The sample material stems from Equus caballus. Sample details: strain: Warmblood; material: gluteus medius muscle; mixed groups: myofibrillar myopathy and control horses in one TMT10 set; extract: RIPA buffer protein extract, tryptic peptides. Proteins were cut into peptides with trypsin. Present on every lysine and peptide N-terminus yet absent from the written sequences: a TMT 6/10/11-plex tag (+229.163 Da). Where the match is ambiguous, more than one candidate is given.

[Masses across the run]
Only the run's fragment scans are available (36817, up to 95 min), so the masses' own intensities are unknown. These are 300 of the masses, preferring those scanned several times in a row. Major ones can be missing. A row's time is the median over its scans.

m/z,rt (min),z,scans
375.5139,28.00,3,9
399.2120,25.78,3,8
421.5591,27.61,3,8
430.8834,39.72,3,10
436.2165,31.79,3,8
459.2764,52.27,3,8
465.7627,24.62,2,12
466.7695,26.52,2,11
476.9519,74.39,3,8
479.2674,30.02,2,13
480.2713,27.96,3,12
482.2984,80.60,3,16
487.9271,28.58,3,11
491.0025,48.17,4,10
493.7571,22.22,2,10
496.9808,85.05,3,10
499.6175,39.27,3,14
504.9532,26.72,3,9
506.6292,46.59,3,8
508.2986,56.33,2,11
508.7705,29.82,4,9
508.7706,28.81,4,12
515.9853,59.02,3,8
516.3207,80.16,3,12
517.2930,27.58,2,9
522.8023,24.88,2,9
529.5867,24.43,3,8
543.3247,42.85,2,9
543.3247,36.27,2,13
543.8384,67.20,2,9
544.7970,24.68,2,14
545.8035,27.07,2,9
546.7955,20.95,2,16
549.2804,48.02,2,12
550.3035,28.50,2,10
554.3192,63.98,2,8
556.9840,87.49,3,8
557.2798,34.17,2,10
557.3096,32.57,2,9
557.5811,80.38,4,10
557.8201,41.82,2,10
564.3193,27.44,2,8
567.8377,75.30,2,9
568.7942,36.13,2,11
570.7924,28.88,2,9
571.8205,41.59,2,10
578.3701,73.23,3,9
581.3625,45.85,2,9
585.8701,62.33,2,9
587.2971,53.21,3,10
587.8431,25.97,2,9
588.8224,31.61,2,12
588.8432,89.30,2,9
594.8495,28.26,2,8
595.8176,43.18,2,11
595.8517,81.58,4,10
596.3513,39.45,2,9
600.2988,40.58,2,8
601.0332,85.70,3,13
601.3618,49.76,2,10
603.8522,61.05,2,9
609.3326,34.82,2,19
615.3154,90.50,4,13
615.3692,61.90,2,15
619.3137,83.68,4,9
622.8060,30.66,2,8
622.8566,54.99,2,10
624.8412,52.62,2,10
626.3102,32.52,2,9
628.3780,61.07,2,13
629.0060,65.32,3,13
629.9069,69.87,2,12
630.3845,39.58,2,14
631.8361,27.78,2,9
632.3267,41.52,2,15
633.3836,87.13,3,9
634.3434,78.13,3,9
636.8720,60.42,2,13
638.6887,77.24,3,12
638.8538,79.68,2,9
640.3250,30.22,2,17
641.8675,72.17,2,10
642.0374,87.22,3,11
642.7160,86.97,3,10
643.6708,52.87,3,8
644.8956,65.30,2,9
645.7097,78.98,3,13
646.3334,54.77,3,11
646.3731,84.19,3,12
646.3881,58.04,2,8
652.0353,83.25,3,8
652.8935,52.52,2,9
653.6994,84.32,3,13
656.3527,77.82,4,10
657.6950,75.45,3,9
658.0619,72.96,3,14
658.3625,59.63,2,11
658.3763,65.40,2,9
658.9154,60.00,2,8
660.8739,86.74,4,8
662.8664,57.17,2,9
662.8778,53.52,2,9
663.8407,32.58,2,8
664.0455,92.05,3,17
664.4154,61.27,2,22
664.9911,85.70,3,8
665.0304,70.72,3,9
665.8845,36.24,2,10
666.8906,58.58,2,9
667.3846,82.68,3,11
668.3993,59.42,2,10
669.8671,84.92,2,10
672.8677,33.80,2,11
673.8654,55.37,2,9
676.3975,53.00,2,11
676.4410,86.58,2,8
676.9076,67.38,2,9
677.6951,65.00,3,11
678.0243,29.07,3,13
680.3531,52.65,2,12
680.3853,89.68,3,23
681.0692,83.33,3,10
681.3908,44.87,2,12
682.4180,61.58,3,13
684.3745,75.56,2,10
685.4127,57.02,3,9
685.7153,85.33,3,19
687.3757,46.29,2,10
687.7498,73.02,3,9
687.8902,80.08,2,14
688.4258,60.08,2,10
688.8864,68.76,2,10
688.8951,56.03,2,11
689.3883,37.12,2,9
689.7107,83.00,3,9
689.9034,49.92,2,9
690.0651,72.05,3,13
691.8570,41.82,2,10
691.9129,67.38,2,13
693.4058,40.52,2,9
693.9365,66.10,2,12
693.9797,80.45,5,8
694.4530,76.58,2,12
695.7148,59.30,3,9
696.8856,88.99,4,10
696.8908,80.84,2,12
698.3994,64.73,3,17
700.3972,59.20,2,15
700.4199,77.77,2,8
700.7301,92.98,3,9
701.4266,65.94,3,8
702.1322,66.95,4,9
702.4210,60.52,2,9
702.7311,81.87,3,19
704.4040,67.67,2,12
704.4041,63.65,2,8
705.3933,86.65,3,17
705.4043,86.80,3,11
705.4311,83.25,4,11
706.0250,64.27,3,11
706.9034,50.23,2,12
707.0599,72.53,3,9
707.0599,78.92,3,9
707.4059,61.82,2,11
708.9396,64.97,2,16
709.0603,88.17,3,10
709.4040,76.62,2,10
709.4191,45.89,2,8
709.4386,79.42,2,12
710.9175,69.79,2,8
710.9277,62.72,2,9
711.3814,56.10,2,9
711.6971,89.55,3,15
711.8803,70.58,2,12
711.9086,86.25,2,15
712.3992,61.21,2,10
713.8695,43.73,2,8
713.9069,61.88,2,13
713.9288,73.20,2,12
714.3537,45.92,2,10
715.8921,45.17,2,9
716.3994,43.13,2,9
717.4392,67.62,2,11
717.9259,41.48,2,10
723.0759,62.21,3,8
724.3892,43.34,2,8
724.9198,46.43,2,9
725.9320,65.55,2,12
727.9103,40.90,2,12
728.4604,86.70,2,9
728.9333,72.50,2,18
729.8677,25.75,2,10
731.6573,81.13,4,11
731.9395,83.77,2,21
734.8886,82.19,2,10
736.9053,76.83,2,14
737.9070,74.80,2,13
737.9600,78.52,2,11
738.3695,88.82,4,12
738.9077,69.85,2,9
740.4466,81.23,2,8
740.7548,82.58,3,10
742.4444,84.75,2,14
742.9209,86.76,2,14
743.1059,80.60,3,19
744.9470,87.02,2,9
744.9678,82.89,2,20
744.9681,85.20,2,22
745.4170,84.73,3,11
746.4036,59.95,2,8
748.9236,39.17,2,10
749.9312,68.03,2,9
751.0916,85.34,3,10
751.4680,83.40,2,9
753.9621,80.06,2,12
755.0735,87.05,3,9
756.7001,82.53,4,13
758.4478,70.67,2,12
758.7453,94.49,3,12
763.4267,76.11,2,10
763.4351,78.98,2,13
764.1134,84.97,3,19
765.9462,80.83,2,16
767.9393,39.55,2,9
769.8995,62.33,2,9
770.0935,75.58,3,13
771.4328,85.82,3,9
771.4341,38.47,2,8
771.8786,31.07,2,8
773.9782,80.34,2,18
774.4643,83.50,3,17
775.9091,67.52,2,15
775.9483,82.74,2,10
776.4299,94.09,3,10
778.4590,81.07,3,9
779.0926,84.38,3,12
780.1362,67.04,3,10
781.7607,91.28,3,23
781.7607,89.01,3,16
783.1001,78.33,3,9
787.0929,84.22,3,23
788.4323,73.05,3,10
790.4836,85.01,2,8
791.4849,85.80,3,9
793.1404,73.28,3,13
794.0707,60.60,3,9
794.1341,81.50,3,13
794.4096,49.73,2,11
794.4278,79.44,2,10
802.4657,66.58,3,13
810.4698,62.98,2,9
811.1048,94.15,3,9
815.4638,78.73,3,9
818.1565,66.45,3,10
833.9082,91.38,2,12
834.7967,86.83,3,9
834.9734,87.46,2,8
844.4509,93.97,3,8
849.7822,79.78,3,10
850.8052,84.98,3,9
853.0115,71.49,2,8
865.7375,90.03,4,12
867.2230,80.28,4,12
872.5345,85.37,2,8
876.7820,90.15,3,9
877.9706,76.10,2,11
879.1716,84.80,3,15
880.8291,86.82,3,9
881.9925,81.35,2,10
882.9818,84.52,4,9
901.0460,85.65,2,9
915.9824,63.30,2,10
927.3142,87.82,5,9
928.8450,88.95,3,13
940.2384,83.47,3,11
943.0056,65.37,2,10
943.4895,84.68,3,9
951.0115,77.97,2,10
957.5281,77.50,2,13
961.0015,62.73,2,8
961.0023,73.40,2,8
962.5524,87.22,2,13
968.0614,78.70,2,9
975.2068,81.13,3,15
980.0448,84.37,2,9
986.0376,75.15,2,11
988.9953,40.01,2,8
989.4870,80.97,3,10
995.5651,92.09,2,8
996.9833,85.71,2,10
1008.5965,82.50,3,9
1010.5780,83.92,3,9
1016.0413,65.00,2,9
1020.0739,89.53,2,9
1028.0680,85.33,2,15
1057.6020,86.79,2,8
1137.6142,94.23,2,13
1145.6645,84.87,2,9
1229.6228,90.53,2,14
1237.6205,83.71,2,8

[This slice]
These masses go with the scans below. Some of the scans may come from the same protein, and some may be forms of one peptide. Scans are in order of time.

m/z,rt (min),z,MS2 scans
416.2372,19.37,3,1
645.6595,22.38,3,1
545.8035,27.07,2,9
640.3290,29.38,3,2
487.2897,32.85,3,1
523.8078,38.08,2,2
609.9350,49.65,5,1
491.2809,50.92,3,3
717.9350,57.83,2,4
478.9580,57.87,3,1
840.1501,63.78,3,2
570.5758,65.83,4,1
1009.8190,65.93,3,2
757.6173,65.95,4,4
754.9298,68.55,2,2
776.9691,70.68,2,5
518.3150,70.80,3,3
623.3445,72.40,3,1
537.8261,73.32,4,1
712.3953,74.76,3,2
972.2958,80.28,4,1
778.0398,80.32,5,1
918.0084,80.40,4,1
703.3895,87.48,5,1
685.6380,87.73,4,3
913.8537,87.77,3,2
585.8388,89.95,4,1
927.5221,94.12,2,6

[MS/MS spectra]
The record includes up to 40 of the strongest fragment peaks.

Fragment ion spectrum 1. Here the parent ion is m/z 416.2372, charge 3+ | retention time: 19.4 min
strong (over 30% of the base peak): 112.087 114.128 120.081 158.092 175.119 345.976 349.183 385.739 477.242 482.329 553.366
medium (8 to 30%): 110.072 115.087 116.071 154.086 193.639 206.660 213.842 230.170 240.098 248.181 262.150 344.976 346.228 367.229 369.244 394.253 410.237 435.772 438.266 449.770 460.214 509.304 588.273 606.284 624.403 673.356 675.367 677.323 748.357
Likeliest peptide: RIAAEQSSR
Assignment confidence: very high
From: Dolichyl-diphosphooligosaccharide--protein glycosyltransferase subunit 2 (RPN2, A0A3Q2HJG0)
Peak labels:
175.119 y1
553.366 b3-NH3
477.242 y4
158.092 y1-NH3
349.183 y3
482.329 b2-NH3
112.087 immonium R-NH3
385.739 b5^2
230.170 cleaved tag
677.323 y6
460.214 y4-NH3
606.284 y5
624.403 b4-NH3
449.770 b6^2
193.639 b1^2
748.357 y7
410.237 precursor-H2O^3
262.150 y2
588.273 y5-H2O

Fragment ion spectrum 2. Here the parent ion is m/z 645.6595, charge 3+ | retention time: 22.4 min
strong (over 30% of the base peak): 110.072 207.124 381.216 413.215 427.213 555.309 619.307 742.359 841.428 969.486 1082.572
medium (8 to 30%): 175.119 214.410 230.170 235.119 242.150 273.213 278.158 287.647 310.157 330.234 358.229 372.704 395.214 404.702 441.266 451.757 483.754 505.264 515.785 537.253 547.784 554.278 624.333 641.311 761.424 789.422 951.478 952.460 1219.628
Likeliest peptide: QM(ox)NPHIQVTSHQNR
Assignment confidence: very high
From: Ubiquitin-like modifier-activating enzyme 1 (UBA1, A0A9L0SGW6)
Peak labels:
969.486 y8
555.309 b3-CH4SO
619.307 b3
841.428 y7
742.359 y6
1082.572 y9
110.072 immonium H
207.124 internal PH-CO
427.213 b5^2
175.119 y1
624.333 precursor-CH4SO^3
641.311 y5
952.460 y8-NH3
235.119 internal PH
358.229 b1
789.422 b5-CH4SO
554.278 y4
230.170 cleaved tag
330.234 a1
505.264 b2
441.266 b2-CH4SO
483.754 b6^2
951.478 y8-H2O
242.150 internal IQ
1219.628 y10
547.784 b7^2
537.253 y4-NH3

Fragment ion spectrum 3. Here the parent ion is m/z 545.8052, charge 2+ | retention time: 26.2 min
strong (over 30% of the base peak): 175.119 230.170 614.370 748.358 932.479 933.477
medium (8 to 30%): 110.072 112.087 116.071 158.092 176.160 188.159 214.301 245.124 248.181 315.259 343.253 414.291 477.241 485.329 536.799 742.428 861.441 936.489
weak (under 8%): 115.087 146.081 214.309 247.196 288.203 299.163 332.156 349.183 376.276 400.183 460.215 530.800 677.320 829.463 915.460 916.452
Relative to scan 1, this peptide measures about 156.09 Da lighter. Shared peaks include scan 1's y1, y3, y4, y6 and y7.
Likeliest peptide: IAAEQSSR
Assignment confidence: very high
From: Dolichyl-diphosphooligosaccharide--protein glycosyltransferase subunit 2 (RPN2, A0A3Q2HJG0)
Peak labels:
230.170 cleaved tag
175.119 y1
748.358 y7
614.370 b4
158.092 y1-NH3
343.253 b1
315.259 a1
485.329 b3
414.291 b2
477.241 y4
742.428 b5
245.124 y2-NH3
536.799 precursor-H2O^2
112.087 immonium R-NH3
829.463 b6
349.183 y3
332.156 y3-NH3
400.183 internal AAEQ
677.320 y6
460.215 y4-NH3

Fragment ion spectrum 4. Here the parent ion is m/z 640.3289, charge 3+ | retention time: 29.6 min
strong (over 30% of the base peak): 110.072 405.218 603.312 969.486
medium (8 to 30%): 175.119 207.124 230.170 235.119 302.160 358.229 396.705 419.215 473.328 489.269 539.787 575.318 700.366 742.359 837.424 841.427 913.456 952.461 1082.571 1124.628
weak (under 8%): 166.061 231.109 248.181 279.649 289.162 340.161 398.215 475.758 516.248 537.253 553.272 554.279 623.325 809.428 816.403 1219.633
Against scan 2, this peptide measures about 15.99 Da lighter. Shared peaks include scan 2's b1, y1, y4, y6, y7, y8, y9 and y10. Shifted by that mass, divided by the ion's charge: that scan's b2 to 489.269, b3 to 603.312, b5^2 to 419.215, b6^2 to 475.758, b7^2 to 539.787.
Likeliest peptide: QMNPHIQVTSHQNR
Assignment confidence: very high
From: Ubiquitin-like modifier-activating enzyme 1 (UBA1, A0A9L0SGW6)
Peak labels:
603.312 b3
110.072 immonium H
969.486 y8
742.359 y6
207.124 internal PH-CO
419.215 b5^2
841.427 y7
1082.571 y9
489.269 b2
358.229 b1
230.170 cleaved tag
175.119 y1
837.424 b5
235.119 internal PH
952.461 y8-NH3
575.318 a3
700.366 b4
539.787 b7^2
554.279 y4
475.758 b6^2
809.428 a5
1219.633 y10
289.162 y2
537.253 y4-NH3

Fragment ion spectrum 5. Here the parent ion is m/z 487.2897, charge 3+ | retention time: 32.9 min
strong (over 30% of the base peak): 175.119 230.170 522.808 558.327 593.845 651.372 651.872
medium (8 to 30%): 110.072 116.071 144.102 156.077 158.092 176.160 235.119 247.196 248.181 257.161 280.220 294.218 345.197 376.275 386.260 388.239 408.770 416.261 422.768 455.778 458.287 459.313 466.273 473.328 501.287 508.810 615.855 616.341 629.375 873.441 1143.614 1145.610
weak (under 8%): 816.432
Likeliest peptide: KQEAEAAVR
Assignment confidence: very high
From: DnaJ homolog subfamily C member 11 (DNAJC11, F7DXT7)
Peak labels:
175.119 y1
230.170 cleaved tag
558.327 b6^2
522.808 b5^2
593.845 b7^2
158.092 y1-NH3
416.261 y4
616.341 y6
422.768 b3^2
873.441 y8
257.161 y2-NH3
294.218 b1^2
458.287 b4^2

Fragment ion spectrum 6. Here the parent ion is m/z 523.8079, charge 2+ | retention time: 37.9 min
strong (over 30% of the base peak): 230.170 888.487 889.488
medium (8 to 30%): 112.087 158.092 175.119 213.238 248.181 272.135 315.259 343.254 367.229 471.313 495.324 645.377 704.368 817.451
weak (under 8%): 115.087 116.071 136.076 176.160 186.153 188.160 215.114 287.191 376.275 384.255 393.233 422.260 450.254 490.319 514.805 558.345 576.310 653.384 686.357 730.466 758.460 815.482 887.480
Likeliest peptide: IQSSLGGR
Assignment confidence: very high
From: Long-chain-fatty-acid--CoA ligase (ACSL1, A0A9L0S9A9)
Peak labels:
230.170 cleaved tag
175.119 y1
158.092 y1-NH3
704.368 y7
645.377 b4
343.254 b1
315.259 a1
272.135 y3-NH3
471.313 b2
112.087 immonium R-NH3
215.114 y2-NH3
558.345 b3
815.482 b6
576.310 y6
730.466 a5
758.460 b5
686.357 y7-H2O
514.805 precursor-H2O^2

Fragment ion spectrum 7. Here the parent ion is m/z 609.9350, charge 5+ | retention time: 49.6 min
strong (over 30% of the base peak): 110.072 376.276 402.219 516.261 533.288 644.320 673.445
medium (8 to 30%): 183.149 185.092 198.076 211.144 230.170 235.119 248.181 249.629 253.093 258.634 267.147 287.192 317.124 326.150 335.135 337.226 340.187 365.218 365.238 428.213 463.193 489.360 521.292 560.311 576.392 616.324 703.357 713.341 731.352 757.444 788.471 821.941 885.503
Likeliest peptide: GDNQSPIELHTKDINHDPSLK
Assignment confidence: very high
From: Carbonic anhydrase 3 (CA3, P07450)
Peak labels:
673.445 y4
110.072 immonium H
516.261 b3
402.219 b2
376.276 y1
644.320 b4
576.392 y3
230.170 cleaved tag
731.352 b5
489.360 y2
183.149 internal PI-CO
340.187 internal PIE
616.324 a4
788.471 y5
337.226 y4^2
713.341 b5-H2O
253.093 internal HD
211.144 internal PI
287.192 b1
703.357 a5
185.092 internal SP

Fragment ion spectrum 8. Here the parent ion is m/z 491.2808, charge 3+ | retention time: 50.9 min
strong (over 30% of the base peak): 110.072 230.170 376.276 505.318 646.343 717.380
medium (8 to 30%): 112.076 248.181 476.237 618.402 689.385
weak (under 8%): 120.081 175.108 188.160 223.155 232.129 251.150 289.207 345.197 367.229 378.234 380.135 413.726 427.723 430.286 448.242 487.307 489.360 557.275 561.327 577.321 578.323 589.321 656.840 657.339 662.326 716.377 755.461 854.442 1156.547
Likeliest peptide: DMLGAHLEK
Assignment confidence: very high
From: NIF3-like protein 1 (NIF3L1, A0A9L0SA75)
Peak labels:
110.072 immonium H
717.380 b5
230.170 cleaved tag
646.343 b4
376.276 y1
505.318 y2
618.402 y3
689.385 a5
476.237 b2
345.197 b1
589.321 b3
378.234 y4^2
427.723 b6^2
223.155 internal HL-CO
487.307 y2-H2O
251.150 internal HL
561.327 a3
755.461 y4
448.242 a2
854.442 b6

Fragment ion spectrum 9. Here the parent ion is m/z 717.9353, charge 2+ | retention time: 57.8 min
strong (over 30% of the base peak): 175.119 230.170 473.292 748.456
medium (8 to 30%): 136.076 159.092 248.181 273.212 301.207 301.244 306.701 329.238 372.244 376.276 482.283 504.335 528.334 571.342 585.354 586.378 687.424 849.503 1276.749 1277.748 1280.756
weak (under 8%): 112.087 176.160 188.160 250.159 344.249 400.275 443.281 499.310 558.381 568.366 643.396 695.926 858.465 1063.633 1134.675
Likeliest peptide: AATITPFQK
Assignment confidence: very high
From: NAD(P) transhydrogenase, mitochondrial (NNT, A0A3Q2HMT7)
Peak labels:
230.170 cleaved tag
748.456 y4
473.292 b3
687.424 b5
586.378 b4
849.503 y5
376.276 y1
301.207 b1
372.244 b2
273.212 a1
504.335 y2
1134.675 y8
1063.633 y7
568.366 b4-H2O
558.381 a4
344.249 a2
Probably co-isolated: VAQGWSYSSVQDIPARR (3+, m/z 717.05): y1 175.119, b2 400.275, y4 499.310, b3 528.334, b4 585.354, b6 858.465

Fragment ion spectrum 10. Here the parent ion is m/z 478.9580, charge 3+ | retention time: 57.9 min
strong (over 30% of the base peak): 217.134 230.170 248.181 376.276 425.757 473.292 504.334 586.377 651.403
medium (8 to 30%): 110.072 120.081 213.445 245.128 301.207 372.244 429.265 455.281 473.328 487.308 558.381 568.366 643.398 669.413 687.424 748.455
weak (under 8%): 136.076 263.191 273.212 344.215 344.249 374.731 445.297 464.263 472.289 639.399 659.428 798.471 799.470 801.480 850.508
The same neutral mass as scan 9, at another charge and at about the same time. The peaks in common include that scan's b1, b2, b3, b4, b5, y1, y2 and y4.
Likeliest peptide: AATITPFQK
Assignment confidence: very high
From: NAD(P) transhydrogenase, mitochondrial (NNT, A0A3Q2HMT7)
Peak labels:
473.292 b3
376.276 y1
504.334 y2
230.170 cleaved tag
586.377 b4
651.403 y3
217.134 internal PF-CO
748.455 y4
120.081 immonium F
372.244 b2
687.424 b5
669.413 b5-H2O
487.308 y2-NH3
558.381 a4
455.281 b3-H2O
301.207 b1
245.128 internal PF
568.366 b4-H2O
445.297 a3
374.731 y4^2
659.428 a5
273.212 a1
344.249 a2

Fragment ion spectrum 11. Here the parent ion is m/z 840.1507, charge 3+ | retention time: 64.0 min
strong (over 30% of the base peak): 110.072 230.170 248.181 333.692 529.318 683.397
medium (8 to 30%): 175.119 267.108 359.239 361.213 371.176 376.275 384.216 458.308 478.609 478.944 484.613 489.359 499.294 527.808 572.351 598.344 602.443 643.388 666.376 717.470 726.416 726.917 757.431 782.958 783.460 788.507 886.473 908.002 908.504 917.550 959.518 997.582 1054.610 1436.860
Likeliest peptide: VRAPMVNPTLGVHEADLLK
Assignment confidence: very high
From: NAD(P) transhydrogenase, mitochondrial (NNT, A0A3Q2HMT7)
Peak labels:
110.072 immonium H
230.170 cleaved tag
683.397 b11^2
376.275 y1
917.550 y6
788.507 y5
602.443 y3
1054.610 y7
359.239 y4^2
598.344 b9^2
997.582 b7
489.359 y2
499.294 b7^2
717.470 y4
527.808 y7^2
267.108 internal HE

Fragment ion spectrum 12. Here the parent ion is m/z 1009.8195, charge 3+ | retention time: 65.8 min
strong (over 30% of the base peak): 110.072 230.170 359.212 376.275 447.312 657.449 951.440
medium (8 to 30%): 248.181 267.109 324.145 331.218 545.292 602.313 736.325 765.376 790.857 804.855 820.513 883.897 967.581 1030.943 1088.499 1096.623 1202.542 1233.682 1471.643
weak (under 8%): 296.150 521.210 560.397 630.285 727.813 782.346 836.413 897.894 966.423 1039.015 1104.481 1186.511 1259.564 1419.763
Likeliest peptide: EWGYADHNGPDHWHEFYPIAK
Assignment confidence: very high
From: Carbonic anhydrase 3 (CA3, P07450)
Peak labels:
657.449 y4
951.440 b6
230.170 cleaved tag
376.275 y1
447.312 y2
359.212 b1
110.072 immonium H
820.513 y5
1233.682 y8
967.581 y6
736.325 b11^2
1096.623 y7
804.855 b12^2
1471.643 b11
324.145 internal HW
1088.499 b7
331.218 a1
545.292 b2
1030.943 b15^2
1202.542 b8
602.313 b3
765.376 b4
267.109 internal HE
836.413 b5
966.423 b14^2
1419.763 y9
727.813 b11-NH3^2
1039.015 y15^2
296.150 internal HW-CO
897.894 b13^2
1259.564 b9
560.397 y3
630.285 b9^2
1104.481 b16^2

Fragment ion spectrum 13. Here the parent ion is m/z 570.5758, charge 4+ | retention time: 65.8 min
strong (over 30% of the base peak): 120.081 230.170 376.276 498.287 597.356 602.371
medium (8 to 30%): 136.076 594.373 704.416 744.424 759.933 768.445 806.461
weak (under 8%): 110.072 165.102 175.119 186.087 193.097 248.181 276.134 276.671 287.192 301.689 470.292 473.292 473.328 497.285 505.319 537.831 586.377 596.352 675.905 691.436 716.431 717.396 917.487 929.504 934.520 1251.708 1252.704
Likeliest peptide: GPNVFQGYLKDPEK
Assignment confidence: very high
From: Long-chain-fatty-acid--CoA ligase (ACSL1, A0A9L0S9A9)
Peak labels:
120.081 immonium F
498.287 b3
597.356 b4
602.371 y3
376.276 y1
230.170 cleaved tag
704.416 y8^2
136.076 immonium Y
744.424 b5
594.373 y6^2
768.445 y9^2
759.933 y9-NH3^2
287.192 b1
537.831 y5^2
470.292 a3
473.292 internal KD
717.396 y4
505.319 y2
586.377 internal LKD
276.134 internal FQ
675.905 y7^2
929.504 b7
716.431 a5
301.689 y3^2
186.087 internal QG
691.436 internal GYLK

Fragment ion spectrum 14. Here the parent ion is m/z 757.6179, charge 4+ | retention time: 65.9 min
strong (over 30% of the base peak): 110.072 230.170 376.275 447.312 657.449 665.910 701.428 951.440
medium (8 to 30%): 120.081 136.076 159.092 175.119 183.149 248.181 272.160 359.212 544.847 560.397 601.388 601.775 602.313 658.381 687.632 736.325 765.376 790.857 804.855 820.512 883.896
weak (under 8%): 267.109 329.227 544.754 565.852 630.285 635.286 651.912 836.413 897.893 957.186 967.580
The same neutral mass as scan 12, in a different charge state and at about the same time. Recurring here: that scan's b12^2, b13^2, y1, y2, y3, y4, y5 and y6.
Likeliest peptide: EWGYADHNGPDHWHEFYPIAK
Assignment confidence: very high
From: Carbonic anhydrase 3 (CA3, P07450)
Peak labels:
110.072 immonium H
657.449 y4
230.170 cleaved tag
447.312 y2
376.275 y1
951.440 b6
136.076 immonium Y
804.855 b12^2
560.397 y3
159.092 immonium W
736.325 b11^2
120.081 immonium F
820.512 y5
359.212 b1
687.632 b15^3
765.376 b4
601.775 b8^2
602.313 b3
544.754 b7^2
267.109 internal HE
329.227 y4^2
967.580 y6
630.285 b9^2
897.893 b13^2
836.413 b5

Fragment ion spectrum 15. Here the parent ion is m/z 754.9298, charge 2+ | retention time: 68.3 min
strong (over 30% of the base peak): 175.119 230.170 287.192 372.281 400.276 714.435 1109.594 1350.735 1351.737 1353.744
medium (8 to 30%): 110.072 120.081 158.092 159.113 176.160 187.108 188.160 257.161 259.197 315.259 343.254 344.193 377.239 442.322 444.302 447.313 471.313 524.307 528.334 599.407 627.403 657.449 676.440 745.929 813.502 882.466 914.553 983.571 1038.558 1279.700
Likeliest peptide: GIAGVSVTSFSVR
Assignment confidence: very high
From: NIF3-like protein 1 (NIF3L1, A0A9L0SA75)
Peak labels:
230.170 cleaved tag
175.119 y1
287.192 b1
400.276 b2
1109.594 y11
372.281 a2
714.435 b6
120.081 immonium F
627.403 b5
1038.558 y10
471.313 b3
882.466 y8
528.334 b4
158.092 y1-NH3
813.502 b7
599.407 a5
745.929 precursor-H2O^2
914.553 b8
259.197 a1
257.161 y2-NH3
159.113 internal VS-CO
187.108 internal VS
344.193 y3-NH3
983.571 b9-H2O

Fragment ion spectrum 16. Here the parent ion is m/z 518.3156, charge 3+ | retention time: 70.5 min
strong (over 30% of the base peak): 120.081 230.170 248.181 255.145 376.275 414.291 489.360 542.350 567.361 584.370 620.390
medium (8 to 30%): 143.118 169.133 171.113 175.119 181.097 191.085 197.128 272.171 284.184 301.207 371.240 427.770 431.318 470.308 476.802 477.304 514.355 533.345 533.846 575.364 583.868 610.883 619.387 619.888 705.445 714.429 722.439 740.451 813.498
Likeliest peptide: ALQPTVFPVVPR
Assignment confidence: very high
From: Long-chain-fatty-acid--CoA ligase (ACSL1, A0A9L0S9A9)
Peak labels:
542.350 b3
567.361 y5
120.081 immonium F
414.291 b2
230.170 cleaved tag
255.145 y2-NH3
714.429 y6
301.207 b1
197.128 internal PV
722.439 b5-H2O
175.119 y1
272.171 y2
470.308 y4
169.133 internal PV-CO
740.451 b5
284.184 y5^2
371.240 y3
813.498 y7
514.355 a3

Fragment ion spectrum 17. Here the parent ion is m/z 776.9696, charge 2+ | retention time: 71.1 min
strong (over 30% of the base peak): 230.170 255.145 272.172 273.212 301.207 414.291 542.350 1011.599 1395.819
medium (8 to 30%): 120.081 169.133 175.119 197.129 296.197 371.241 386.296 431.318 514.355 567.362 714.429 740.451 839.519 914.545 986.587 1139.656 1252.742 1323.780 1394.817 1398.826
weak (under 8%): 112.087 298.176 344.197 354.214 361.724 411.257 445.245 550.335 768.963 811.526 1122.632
The same neutral mass as scan 16, at another charge. Shared peaks include that scan's b2, b3, b5, y1, y2, y3, y5 and y6.
Likeliest peptide: ALQPTVFPVVPR
Assignment confidence: very high
From: Long-chain-fatty-acid--CoA ligase (ACSL1, A0A9L0S9A9)
Peak labels:
1011.599 y9
542.350 b3
301.207 b1
230.170 cleaved tag
414.291 b2
255.145 y2-NH3
272.172 y2
273.212 a1
1252.742 y11
839.519 b6
986.587 b7
1139.656 y10
514.355 a3
567.362 y5
120.081 immonium F
386.296 a2
175.119 y1
197.129 internal PV
740.451 b5
714.429 y6
169.133 internal PV-CO
371.241 y3
296.197 internal PVV
914.545 y8
811.526 a6
298.176 internal PTV
445.245 internal PTVF
354.214 y3-NH3
550.335 y5-NH3
112.087 immonium R-NH3
344.197 internal VFP
1122.632 y10-NH3

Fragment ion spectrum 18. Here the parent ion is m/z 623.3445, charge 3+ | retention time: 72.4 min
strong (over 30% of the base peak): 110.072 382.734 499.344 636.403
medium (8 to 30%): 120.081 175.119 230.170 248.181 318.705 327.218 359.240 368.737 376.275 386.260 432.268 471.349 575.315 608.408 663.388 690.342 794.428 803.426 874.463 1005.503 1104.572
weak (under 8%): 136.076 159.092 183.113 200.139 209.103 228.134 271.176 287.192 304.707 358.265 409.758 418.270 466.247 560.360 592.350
Likeliest peptide: GVLHQVMALDSEALR
Assignment confidence: very high
From: DnaJ homolog subfamily C member 11 (DNAJC11, F7DXT7)
Peak labels:
110.072 immonium H
499.344 b3
382.734 b5^2
636.403 b4
1005.503 y9
575.315 y5
386.260 b2
318.705 b4^2
175.119 y1
874.463 y8
230.170 cleaved tag
1104.572 y10
690.342 y6
608.408 a4
432.268 b6^2
803.426 y7
359.240 y3
471.349 a3
358.265 a2
200.139 internal QV-CO
228.134 internal QV
287.192 b1
271.176 y2-NH3

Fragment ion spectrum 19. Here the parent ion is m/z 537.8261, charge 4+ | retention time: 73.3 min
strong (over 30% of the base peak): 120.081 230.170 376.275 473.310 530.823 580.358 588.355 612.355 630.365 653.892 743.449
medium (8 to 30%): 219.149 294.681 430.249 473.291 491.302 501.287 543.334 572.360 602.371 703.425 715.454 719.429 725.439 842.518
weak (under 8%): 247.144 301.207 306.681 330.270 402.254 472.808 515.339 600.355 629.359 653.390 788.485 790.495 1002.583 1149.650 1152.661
Likeliest peptide: AELSLVFVDKPDK
Assignment confidence: very high
From: Long-chain-fatty-acid--CoA ligase (ACSL1, A0A9L0S9A9)
Peak labels:
630.365 b4
120.081 immonium F
230.170 cleaved tag
743.449 b5
653.892 y7^2
588.355 y3
473.310 y4^2
612.355 b4-H2O
376.275 y1
530.823 y5^2
580.358 y6^2
543.334 b3
430.249 b2
842.518 b6
219.149 internal VF-CO
725.439 b5-H2O
715.454 a5
703.425 y8^2
491.302 y2
602.371 a4
572.360 internal VDK
473.291 y2-H2O
294.681 y3^2
719.429 internal FVDK
247.144 internal VF
301.207 b1
515.339 a3
402.254 a2

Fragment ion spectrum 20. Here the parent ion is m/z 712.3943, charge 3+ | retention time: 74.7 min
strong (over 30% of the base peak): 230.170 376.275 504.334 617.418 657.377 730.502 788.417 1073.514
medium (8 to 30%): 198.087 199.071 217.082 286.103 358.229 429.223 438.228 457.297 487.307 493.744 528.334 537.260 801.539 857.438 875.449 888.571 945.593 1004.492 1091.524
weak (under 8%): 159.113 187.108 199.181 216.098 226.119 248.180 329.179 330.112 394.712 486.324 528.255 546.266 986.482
Likeliest peptide: QVAEMSESVGSALIQK
Assignment confidence: very high
From: Long-chain-fatty-acid--CoA ligase (ACSL1, A0A9L0S9A9)
Peak labels:
504.334 y2
657.377 b4
617.418 y3
376.275 y1
788.417 b5
1073.514 b8-H2O
230.170 cleaved tag
730.502 y4
1004.492 b7
945.593 y7
1091.524 b8
528.334 b3
875.449 b6
487.307 y2-NH3
457.297 b2
199.071 internal SE-H2O
358.229 b1
857.438 b6-H2O
217.082 internal SE
801.539 y5
198.087 internal GSA-H2O
888.571 y6
159.113 internal SV-CO
216.098 internal GSA
187.108 internal SV
486.324 y2-H2O
329.179 internal GSAL
986.482 b7-H2O

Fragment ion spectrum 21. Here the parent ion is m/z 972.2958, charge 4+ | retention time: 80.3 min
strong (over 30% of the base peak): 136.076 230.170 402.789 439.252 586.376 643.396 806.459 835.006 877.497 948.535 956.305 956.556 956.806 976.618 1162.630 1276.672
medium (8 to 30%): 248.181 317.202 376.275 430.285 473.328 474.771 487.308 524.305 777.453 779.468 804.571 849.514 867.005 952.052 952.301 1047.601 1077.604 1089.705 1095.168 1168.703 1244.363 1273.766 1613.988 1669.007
Likeliest peptide: SLGVGYAAVDNPIFYKPNTAM(ox)LLGDAKK
Assignment confidence: very high
From: NAD(P) transhydrogenase, mitochondrial (NNT, A0A3Q2HMT7)
Peak labels:
230.170 cleaved tag
956.556 precursor-CH4SO^4 M+1
956.806 precursor-CH4SO^4 M+2
402.789 y3^2
948.535 b8
1276.672 b11
877.497 b7
835.006 y12-CH4SO^2
806.459 b6
1162.630 b10
956.305 precursor-CH4SO^4
643.396 b5
136.076 immonium Y
976.618 y5
586.376 b4
804.571 y3
1077.604 b16^2
376.275 y1
1669.007 y12-CH4SO
1089.705 y6
317.202 b1
867.005 y12^2
487.308 b3
430.285 b2
849.514 a7
1047.601 b9

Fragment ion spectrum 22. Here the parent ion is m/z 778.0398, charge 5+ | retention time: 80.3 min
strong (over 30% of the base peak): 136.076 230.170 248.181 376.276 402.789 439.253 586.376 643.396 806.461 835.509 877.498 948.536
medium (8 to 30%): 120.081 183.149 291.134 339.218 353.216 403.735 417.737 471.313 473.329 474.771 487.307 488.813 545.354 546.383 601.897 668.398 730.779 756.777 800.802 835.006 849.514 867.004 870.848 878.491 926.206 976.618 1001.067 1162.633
The same neutral mass as scan 21, at another charge and at about the same time. The peaks in common include scan 21's b6, b7, b8, b10, y1, y3^2, y5 and y12^2.
Likeliest peptide: SLGVGYAAVDNPIFYKPNTAM(ox)LLGDAKK
Assignment confidence: very high
From: NAD(P) transhydrogenase, mitochondrial (NNT, A0A3Q2HMT7)
Peak labels:
136.076 immonium Y
643.396 b5
230.170 cleaved tag
948.536 b8
877.498 b7
806.461 b6
376.276 y1
586.376 b4
835.509 y12-CH4SO^2 M+1
402.789 y3^2
835.006 y12-CH4SO^2
849.514 a7
867.004 y12^2
870.848 y17^3
800.802 y15^3
668.398 internal FYK
120.081 immonium F
976.618 y5
487.307 b3
878.491 b7 M+1
488.813 y5^2
601.897 y7^2
545.354 y6^2
1162.633 b10

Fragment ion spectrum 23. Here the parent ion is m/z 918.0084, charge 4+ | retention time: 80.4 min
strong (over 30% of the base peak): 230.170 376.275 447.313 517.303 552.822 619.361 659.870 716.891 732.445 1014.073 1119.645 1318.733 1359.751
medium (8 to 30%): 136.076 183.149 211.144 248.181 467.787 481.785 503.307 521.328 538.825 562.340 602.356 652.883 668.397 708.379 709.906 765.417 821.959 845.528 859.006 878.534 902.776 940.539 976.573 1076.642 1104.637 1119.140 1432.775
Likeliest peptide: RSLGVGYAAVDNPIFYKPNTAMLLGDAK
Assignment confidence: very high
From: NAD(P) transhydrogenase, mitochondrial (NNT, A0A3Q2HMT7)
Peak labels:
659.870 b11^2
619.361 y4
447.313 y2
230.170 cleaved tag
552.822 b9^2
716.891 b12^2
732.445 y5
517.303 b8^2
1359.751 y11
1014.073 y14^2
1318.733 b11
1119.645 y16^2 M+1
376.275 y1
1432.775 b12
1104.637 b9
562.340 y3
765.417 b13^2
136.076 immonium Y
878.534 internal PIFYK
845.528 y6
183.149 internal PI-CO
668.397 internal FYK
481.785 b7^2
1119.140 y16^2
602.356 b10^2
940.539 y13^2
859.006 y12^2
708.379 b12-NH3^2
1076.642 a9
821.959 b14^2
211.144 internal PI
521.328 internal YK
976.573 y7

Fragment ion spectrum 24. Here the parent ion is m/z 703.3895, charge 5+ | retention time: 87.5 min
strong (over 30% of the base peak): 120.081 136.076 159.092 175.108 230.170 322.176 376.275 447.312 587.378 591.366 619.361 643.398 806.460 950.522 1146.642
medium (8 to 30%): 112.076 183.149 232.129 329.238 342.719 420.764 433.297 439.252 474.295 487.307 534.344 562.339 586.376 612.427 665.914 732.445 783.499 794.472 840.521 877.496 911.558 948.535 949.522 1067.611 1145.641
Relative to scan 23, this peptide measures about 156.09 Da lighter. Recurring here: that scan's y1, y2, y3, y4 and y5. Moved by the same mass: that scan's b9 to 948.535 (b8 here).
Likeliest peptide: SLGVGYAAVDNPIFYKPNTAMLLGDAK
Assignment confidence: high
From: NAD(P) transhydrogenase, mitochondrial (NNT, A0A3Q2HMT7)
Peak labels:
619.361 y4
136.076 immonium Y
230.170 cleaved tag
447.312 y2
376.275 y1
120.081 immonium F
643.398 b5
806.460 b6
948.535 b8
732.445 y5
877.496 b7
562.339 y3
586.376 b4
487.307 b3

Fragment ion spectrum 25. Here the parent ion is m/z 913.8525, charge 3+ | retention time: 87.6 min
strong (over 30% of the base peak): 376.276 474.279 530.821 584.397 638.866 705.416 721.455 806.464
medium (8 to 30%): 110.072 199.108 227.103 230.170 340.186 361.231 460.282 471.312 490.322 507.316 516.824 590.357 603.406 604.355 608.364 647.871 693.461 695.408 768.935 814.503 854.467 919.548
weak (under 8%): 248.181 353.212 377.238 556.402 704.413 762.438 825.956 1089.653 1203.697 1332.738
Likeliest peptide: GIALHPELFSIENGLLTPTMK
Assignment confidence: very high
From: Long-chain-fatty-acid--CoA ligase (ACSL1, A0A9L0S9A9)
Peak labels:
705.416 y4
721.455 b5
584.397 b4
474.279 b7^2
638.866 b10-H2O^2
530.821 b8^2
806.464 y5
376.276 y1
230.170 cleaved tag
110.072 immonium H
919.548 y6
647.871 b10^2
604.355 b9^2
471.312 b3
227.103 internal PE
361.231 b5^2
340.186 internal PEL
693.461 a5
854.467 b14^2
507.316 y2
460.282 y6^2
516.824 y7^2
768.935 b12^2
608.364 y3
695.408 b11-H2O^2
590.357 y3-H2O
199.108 internal TP
704.413 b11^2
1203.697 y9
1089.653 y8
556.402 a4
353.212 y4^2
1332.738 y10
825.956 b13^2

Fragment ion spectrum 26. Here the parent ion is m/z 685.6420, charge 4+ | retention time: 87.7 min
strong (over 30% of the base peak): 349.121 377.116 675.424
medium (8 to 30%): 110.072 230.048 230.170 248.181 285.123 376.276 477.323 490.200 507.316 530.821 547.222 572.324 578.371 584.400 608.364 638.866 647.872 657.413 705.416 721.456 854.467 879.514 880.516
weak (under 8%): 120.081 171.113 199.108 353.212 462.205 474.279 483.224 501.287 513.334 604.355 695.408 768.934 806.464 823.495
Same neutral mass as scan 25, in a different charge state and at about the same time. Shared peaks include that scan's b12^2, b14^2, y1, y2, y3, y4, y4^2 and y5.
Likeliest peptide: GIALHPELFSIENGLLTPTMK
Assignment confidence: very high
From: Long-chain-fatty-acid--CoA ligase (ACSL1, A0A9L0S9A9)
Peak labels:
376.276 y1
705.416 y4
230.170 cleaved tag
110.072 immonium H
721.456 b5
638.866 b10-H2O^2
608.364 y3
584.400 b4
854.467 b14^2
507.316 y2
647.872 b10^2
530.821 b8^2
474.279 b7^2
604.355 b9^2
768.934 b12^2
695.408 b11-H2O^2
120.081 immonium F
353.212 y4^2
806.464 y5

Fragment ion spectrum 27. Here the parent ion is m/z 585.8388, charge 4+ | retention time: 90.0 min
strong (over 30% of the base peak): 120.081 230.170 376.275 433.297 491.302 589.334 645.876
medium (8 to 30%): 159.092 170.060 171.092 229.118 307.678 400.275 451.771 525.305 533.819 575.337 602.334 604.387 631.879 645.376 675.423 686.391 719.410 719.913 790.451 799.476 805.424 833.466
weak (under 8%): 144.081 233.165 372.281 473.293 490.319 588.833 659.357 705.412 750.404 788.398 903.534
Likeliest peptide: EKGEFQLFLDALDK
Assignment confidence: very high
From: Carbonic anhydrase 3 (CA3, P07450)
Peak labels:
589.334 b6^2
120.081 immonium F
491.302 y2
376.275 y1
645.876 b7^2
230.170 cleaved tag
451.771 b4^2
604.387 y3
525.305 b5^2
790.451 y5
833.466 b10^2
675.423 y4
719.913 y10^2
719.410 b8^2
229.118 internal LD
473.293 y2-H2O
903.534 y6

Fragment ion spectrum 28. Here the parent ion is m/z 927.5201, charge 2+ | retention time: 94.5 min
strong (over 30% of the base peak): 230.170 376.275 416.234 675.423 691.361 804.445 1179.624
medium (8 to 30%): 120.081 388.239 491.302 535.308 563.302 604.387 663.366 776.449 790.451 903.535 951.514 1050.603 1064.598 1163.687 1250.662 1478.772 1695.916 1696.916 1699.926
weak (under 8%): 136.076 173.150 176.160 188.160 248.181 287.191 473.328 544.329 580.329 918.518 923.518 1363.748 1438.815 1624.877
Compared with scan 27, this peptide measures about 486.30 Da lighter. Shared peaks include that scan's y1, y2, y3, y4, y5 and y6.
Likeliest peptide: GEFQLFLDALDK
Assignment confidence: very high
From: Carbonic anhydrase 3 (CA3, P07450)
Peak labels:
376.275 y1
230.170 cleaved tag
691.361 b4
675.423 y4
1179.624 b8
804.445 b5
416.234 b2
951.514 b6
1050.603 y7
563.302 b3
120.081 immonium F
790.451 y5
491.302 y2
1478.772 b11
663.366 a4
903.535 y6
388.239 a2
1064.598 b7
1163.687 y8
776.449 a5
1250.662 b9
604.387 y3
535.308 a3
287.191 b1
923.518 a6
1363.748 b10
1438.815 y10
918.518 precursor-H2O^2

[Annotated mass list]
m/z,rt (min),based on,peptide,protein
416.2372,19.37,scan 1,RIAAEQSSR,RPN2
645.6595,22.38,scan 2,QM(ox)NPHIQVTSHQNR,UBA1
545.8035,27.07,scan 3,IAAEQSSR,RPN2
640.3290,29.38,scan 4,QMNPHIQVTSHQNR,UBA1
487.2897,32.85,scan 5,KQEAEAAVR,DNAJC11
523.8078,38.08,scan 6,IQSSLGGR,ACSL1
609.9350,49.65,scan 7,GDNQSPIELHTKDINHDPSLK,CA3
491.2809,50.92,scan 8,DMLGAHLEK,NIF3L1
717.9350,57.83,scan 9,AATITPFQK,NNT
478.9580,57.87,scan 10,AATITPFQK,NNT
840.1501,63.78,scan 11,VRAPMVNPTLGVHEADLLK,NNT
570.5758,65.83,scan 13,GPNVFQGYLKDPEK,ACSL1
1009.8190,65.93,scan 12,EWGYADHNGPDHWHEFYPIAK,CA3
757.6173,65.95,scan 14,EWGYADHNGPDHWHEFYPIAK,CA3
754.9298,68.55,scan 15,GIAGVSVTSFSVR,NIF3L1
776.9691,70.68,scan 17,ALQPTVFPVVPR,ACSL1
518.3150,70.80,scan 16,ALQPTVFPVVPR,ACSL1
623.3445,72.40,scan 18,GVLHQVMALDSEALR,DNAJC11
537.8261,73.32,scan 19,AELSLVFVDKPDK,ACSL1
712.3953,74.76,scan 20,QVAEMSESVGSALIQK,ACSL1
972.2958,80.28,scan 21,SLGVGYAAVDNPIFYKPNTAM(ox)LLGDAKK,NNT
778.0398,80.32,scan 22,SLGVGYAAVDNPIFYKPNTAM(ox)LLGDAKK,NNT
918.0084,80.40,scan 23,RSLGVGYAAVDNPIFYKPNTAMLLGDAK,NNT
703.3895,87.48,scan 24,SLGVGYAAVDNPIFYKPNTAMLLGDAK,NNT
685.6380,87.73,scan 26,GIALHPELFSIENGLLTPTMK,ACSL1
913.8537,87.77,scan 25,GIALHPELFSIENGLLTPTMK,ACSL1
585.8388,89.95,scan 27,EKGEFQLFLDALDK,CA3
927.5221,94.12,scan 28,GEFQLFLDALDK,CA3

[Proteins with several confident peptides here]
- Scans 1 and 3: 2 peptides of Dolichyl-diphosphooligosaccharide--protein glycosyltransferase subunit 2 (RPN2, A0A3Q2HJG0). These scans cover residues 628-636 of its 647 residues.
- Scans 5 and 18: 2 peptides of DnaJ homolog subfamily C member 11 (DNAJC11, F7DXT7). These scans cover residues 414-422 and 512-526 of its 538 residues.
- Scans 6, 13, 16, 17, 19, 20, 25 and 26: 6 peptides of Long-chain-fatty-acid--CoA ligase (ACSL1, A0A9L0S9A9). These scans cover residues 167-182, 235-247, 399-410, 462-469, 554-567 and 697-717 of its 740 residues.
- Scans 7, 12, 14, 27 and 28: 4 peptides of Carbonic anhydrase 3 (CA3, P07450). These scans cover residues 4-45 and 152-165 of its 260 residues.
- Scans 8 and 15: 2 peptides of NIF3-like protein 1 (NIF3L1, A0A9L0SA75). These scans cover residues 205-217 and 369-377 of its 394 residues.
- Scans 9, 10, 11, 21, 22, 23 and 24: 5 peptides of NAD(P) transhydrogenase, mitochondrial (NNT, A0A3Q2HMT7). These scans cover residues 130-148, 465-473 and 1086-1114 of its 1129 residues.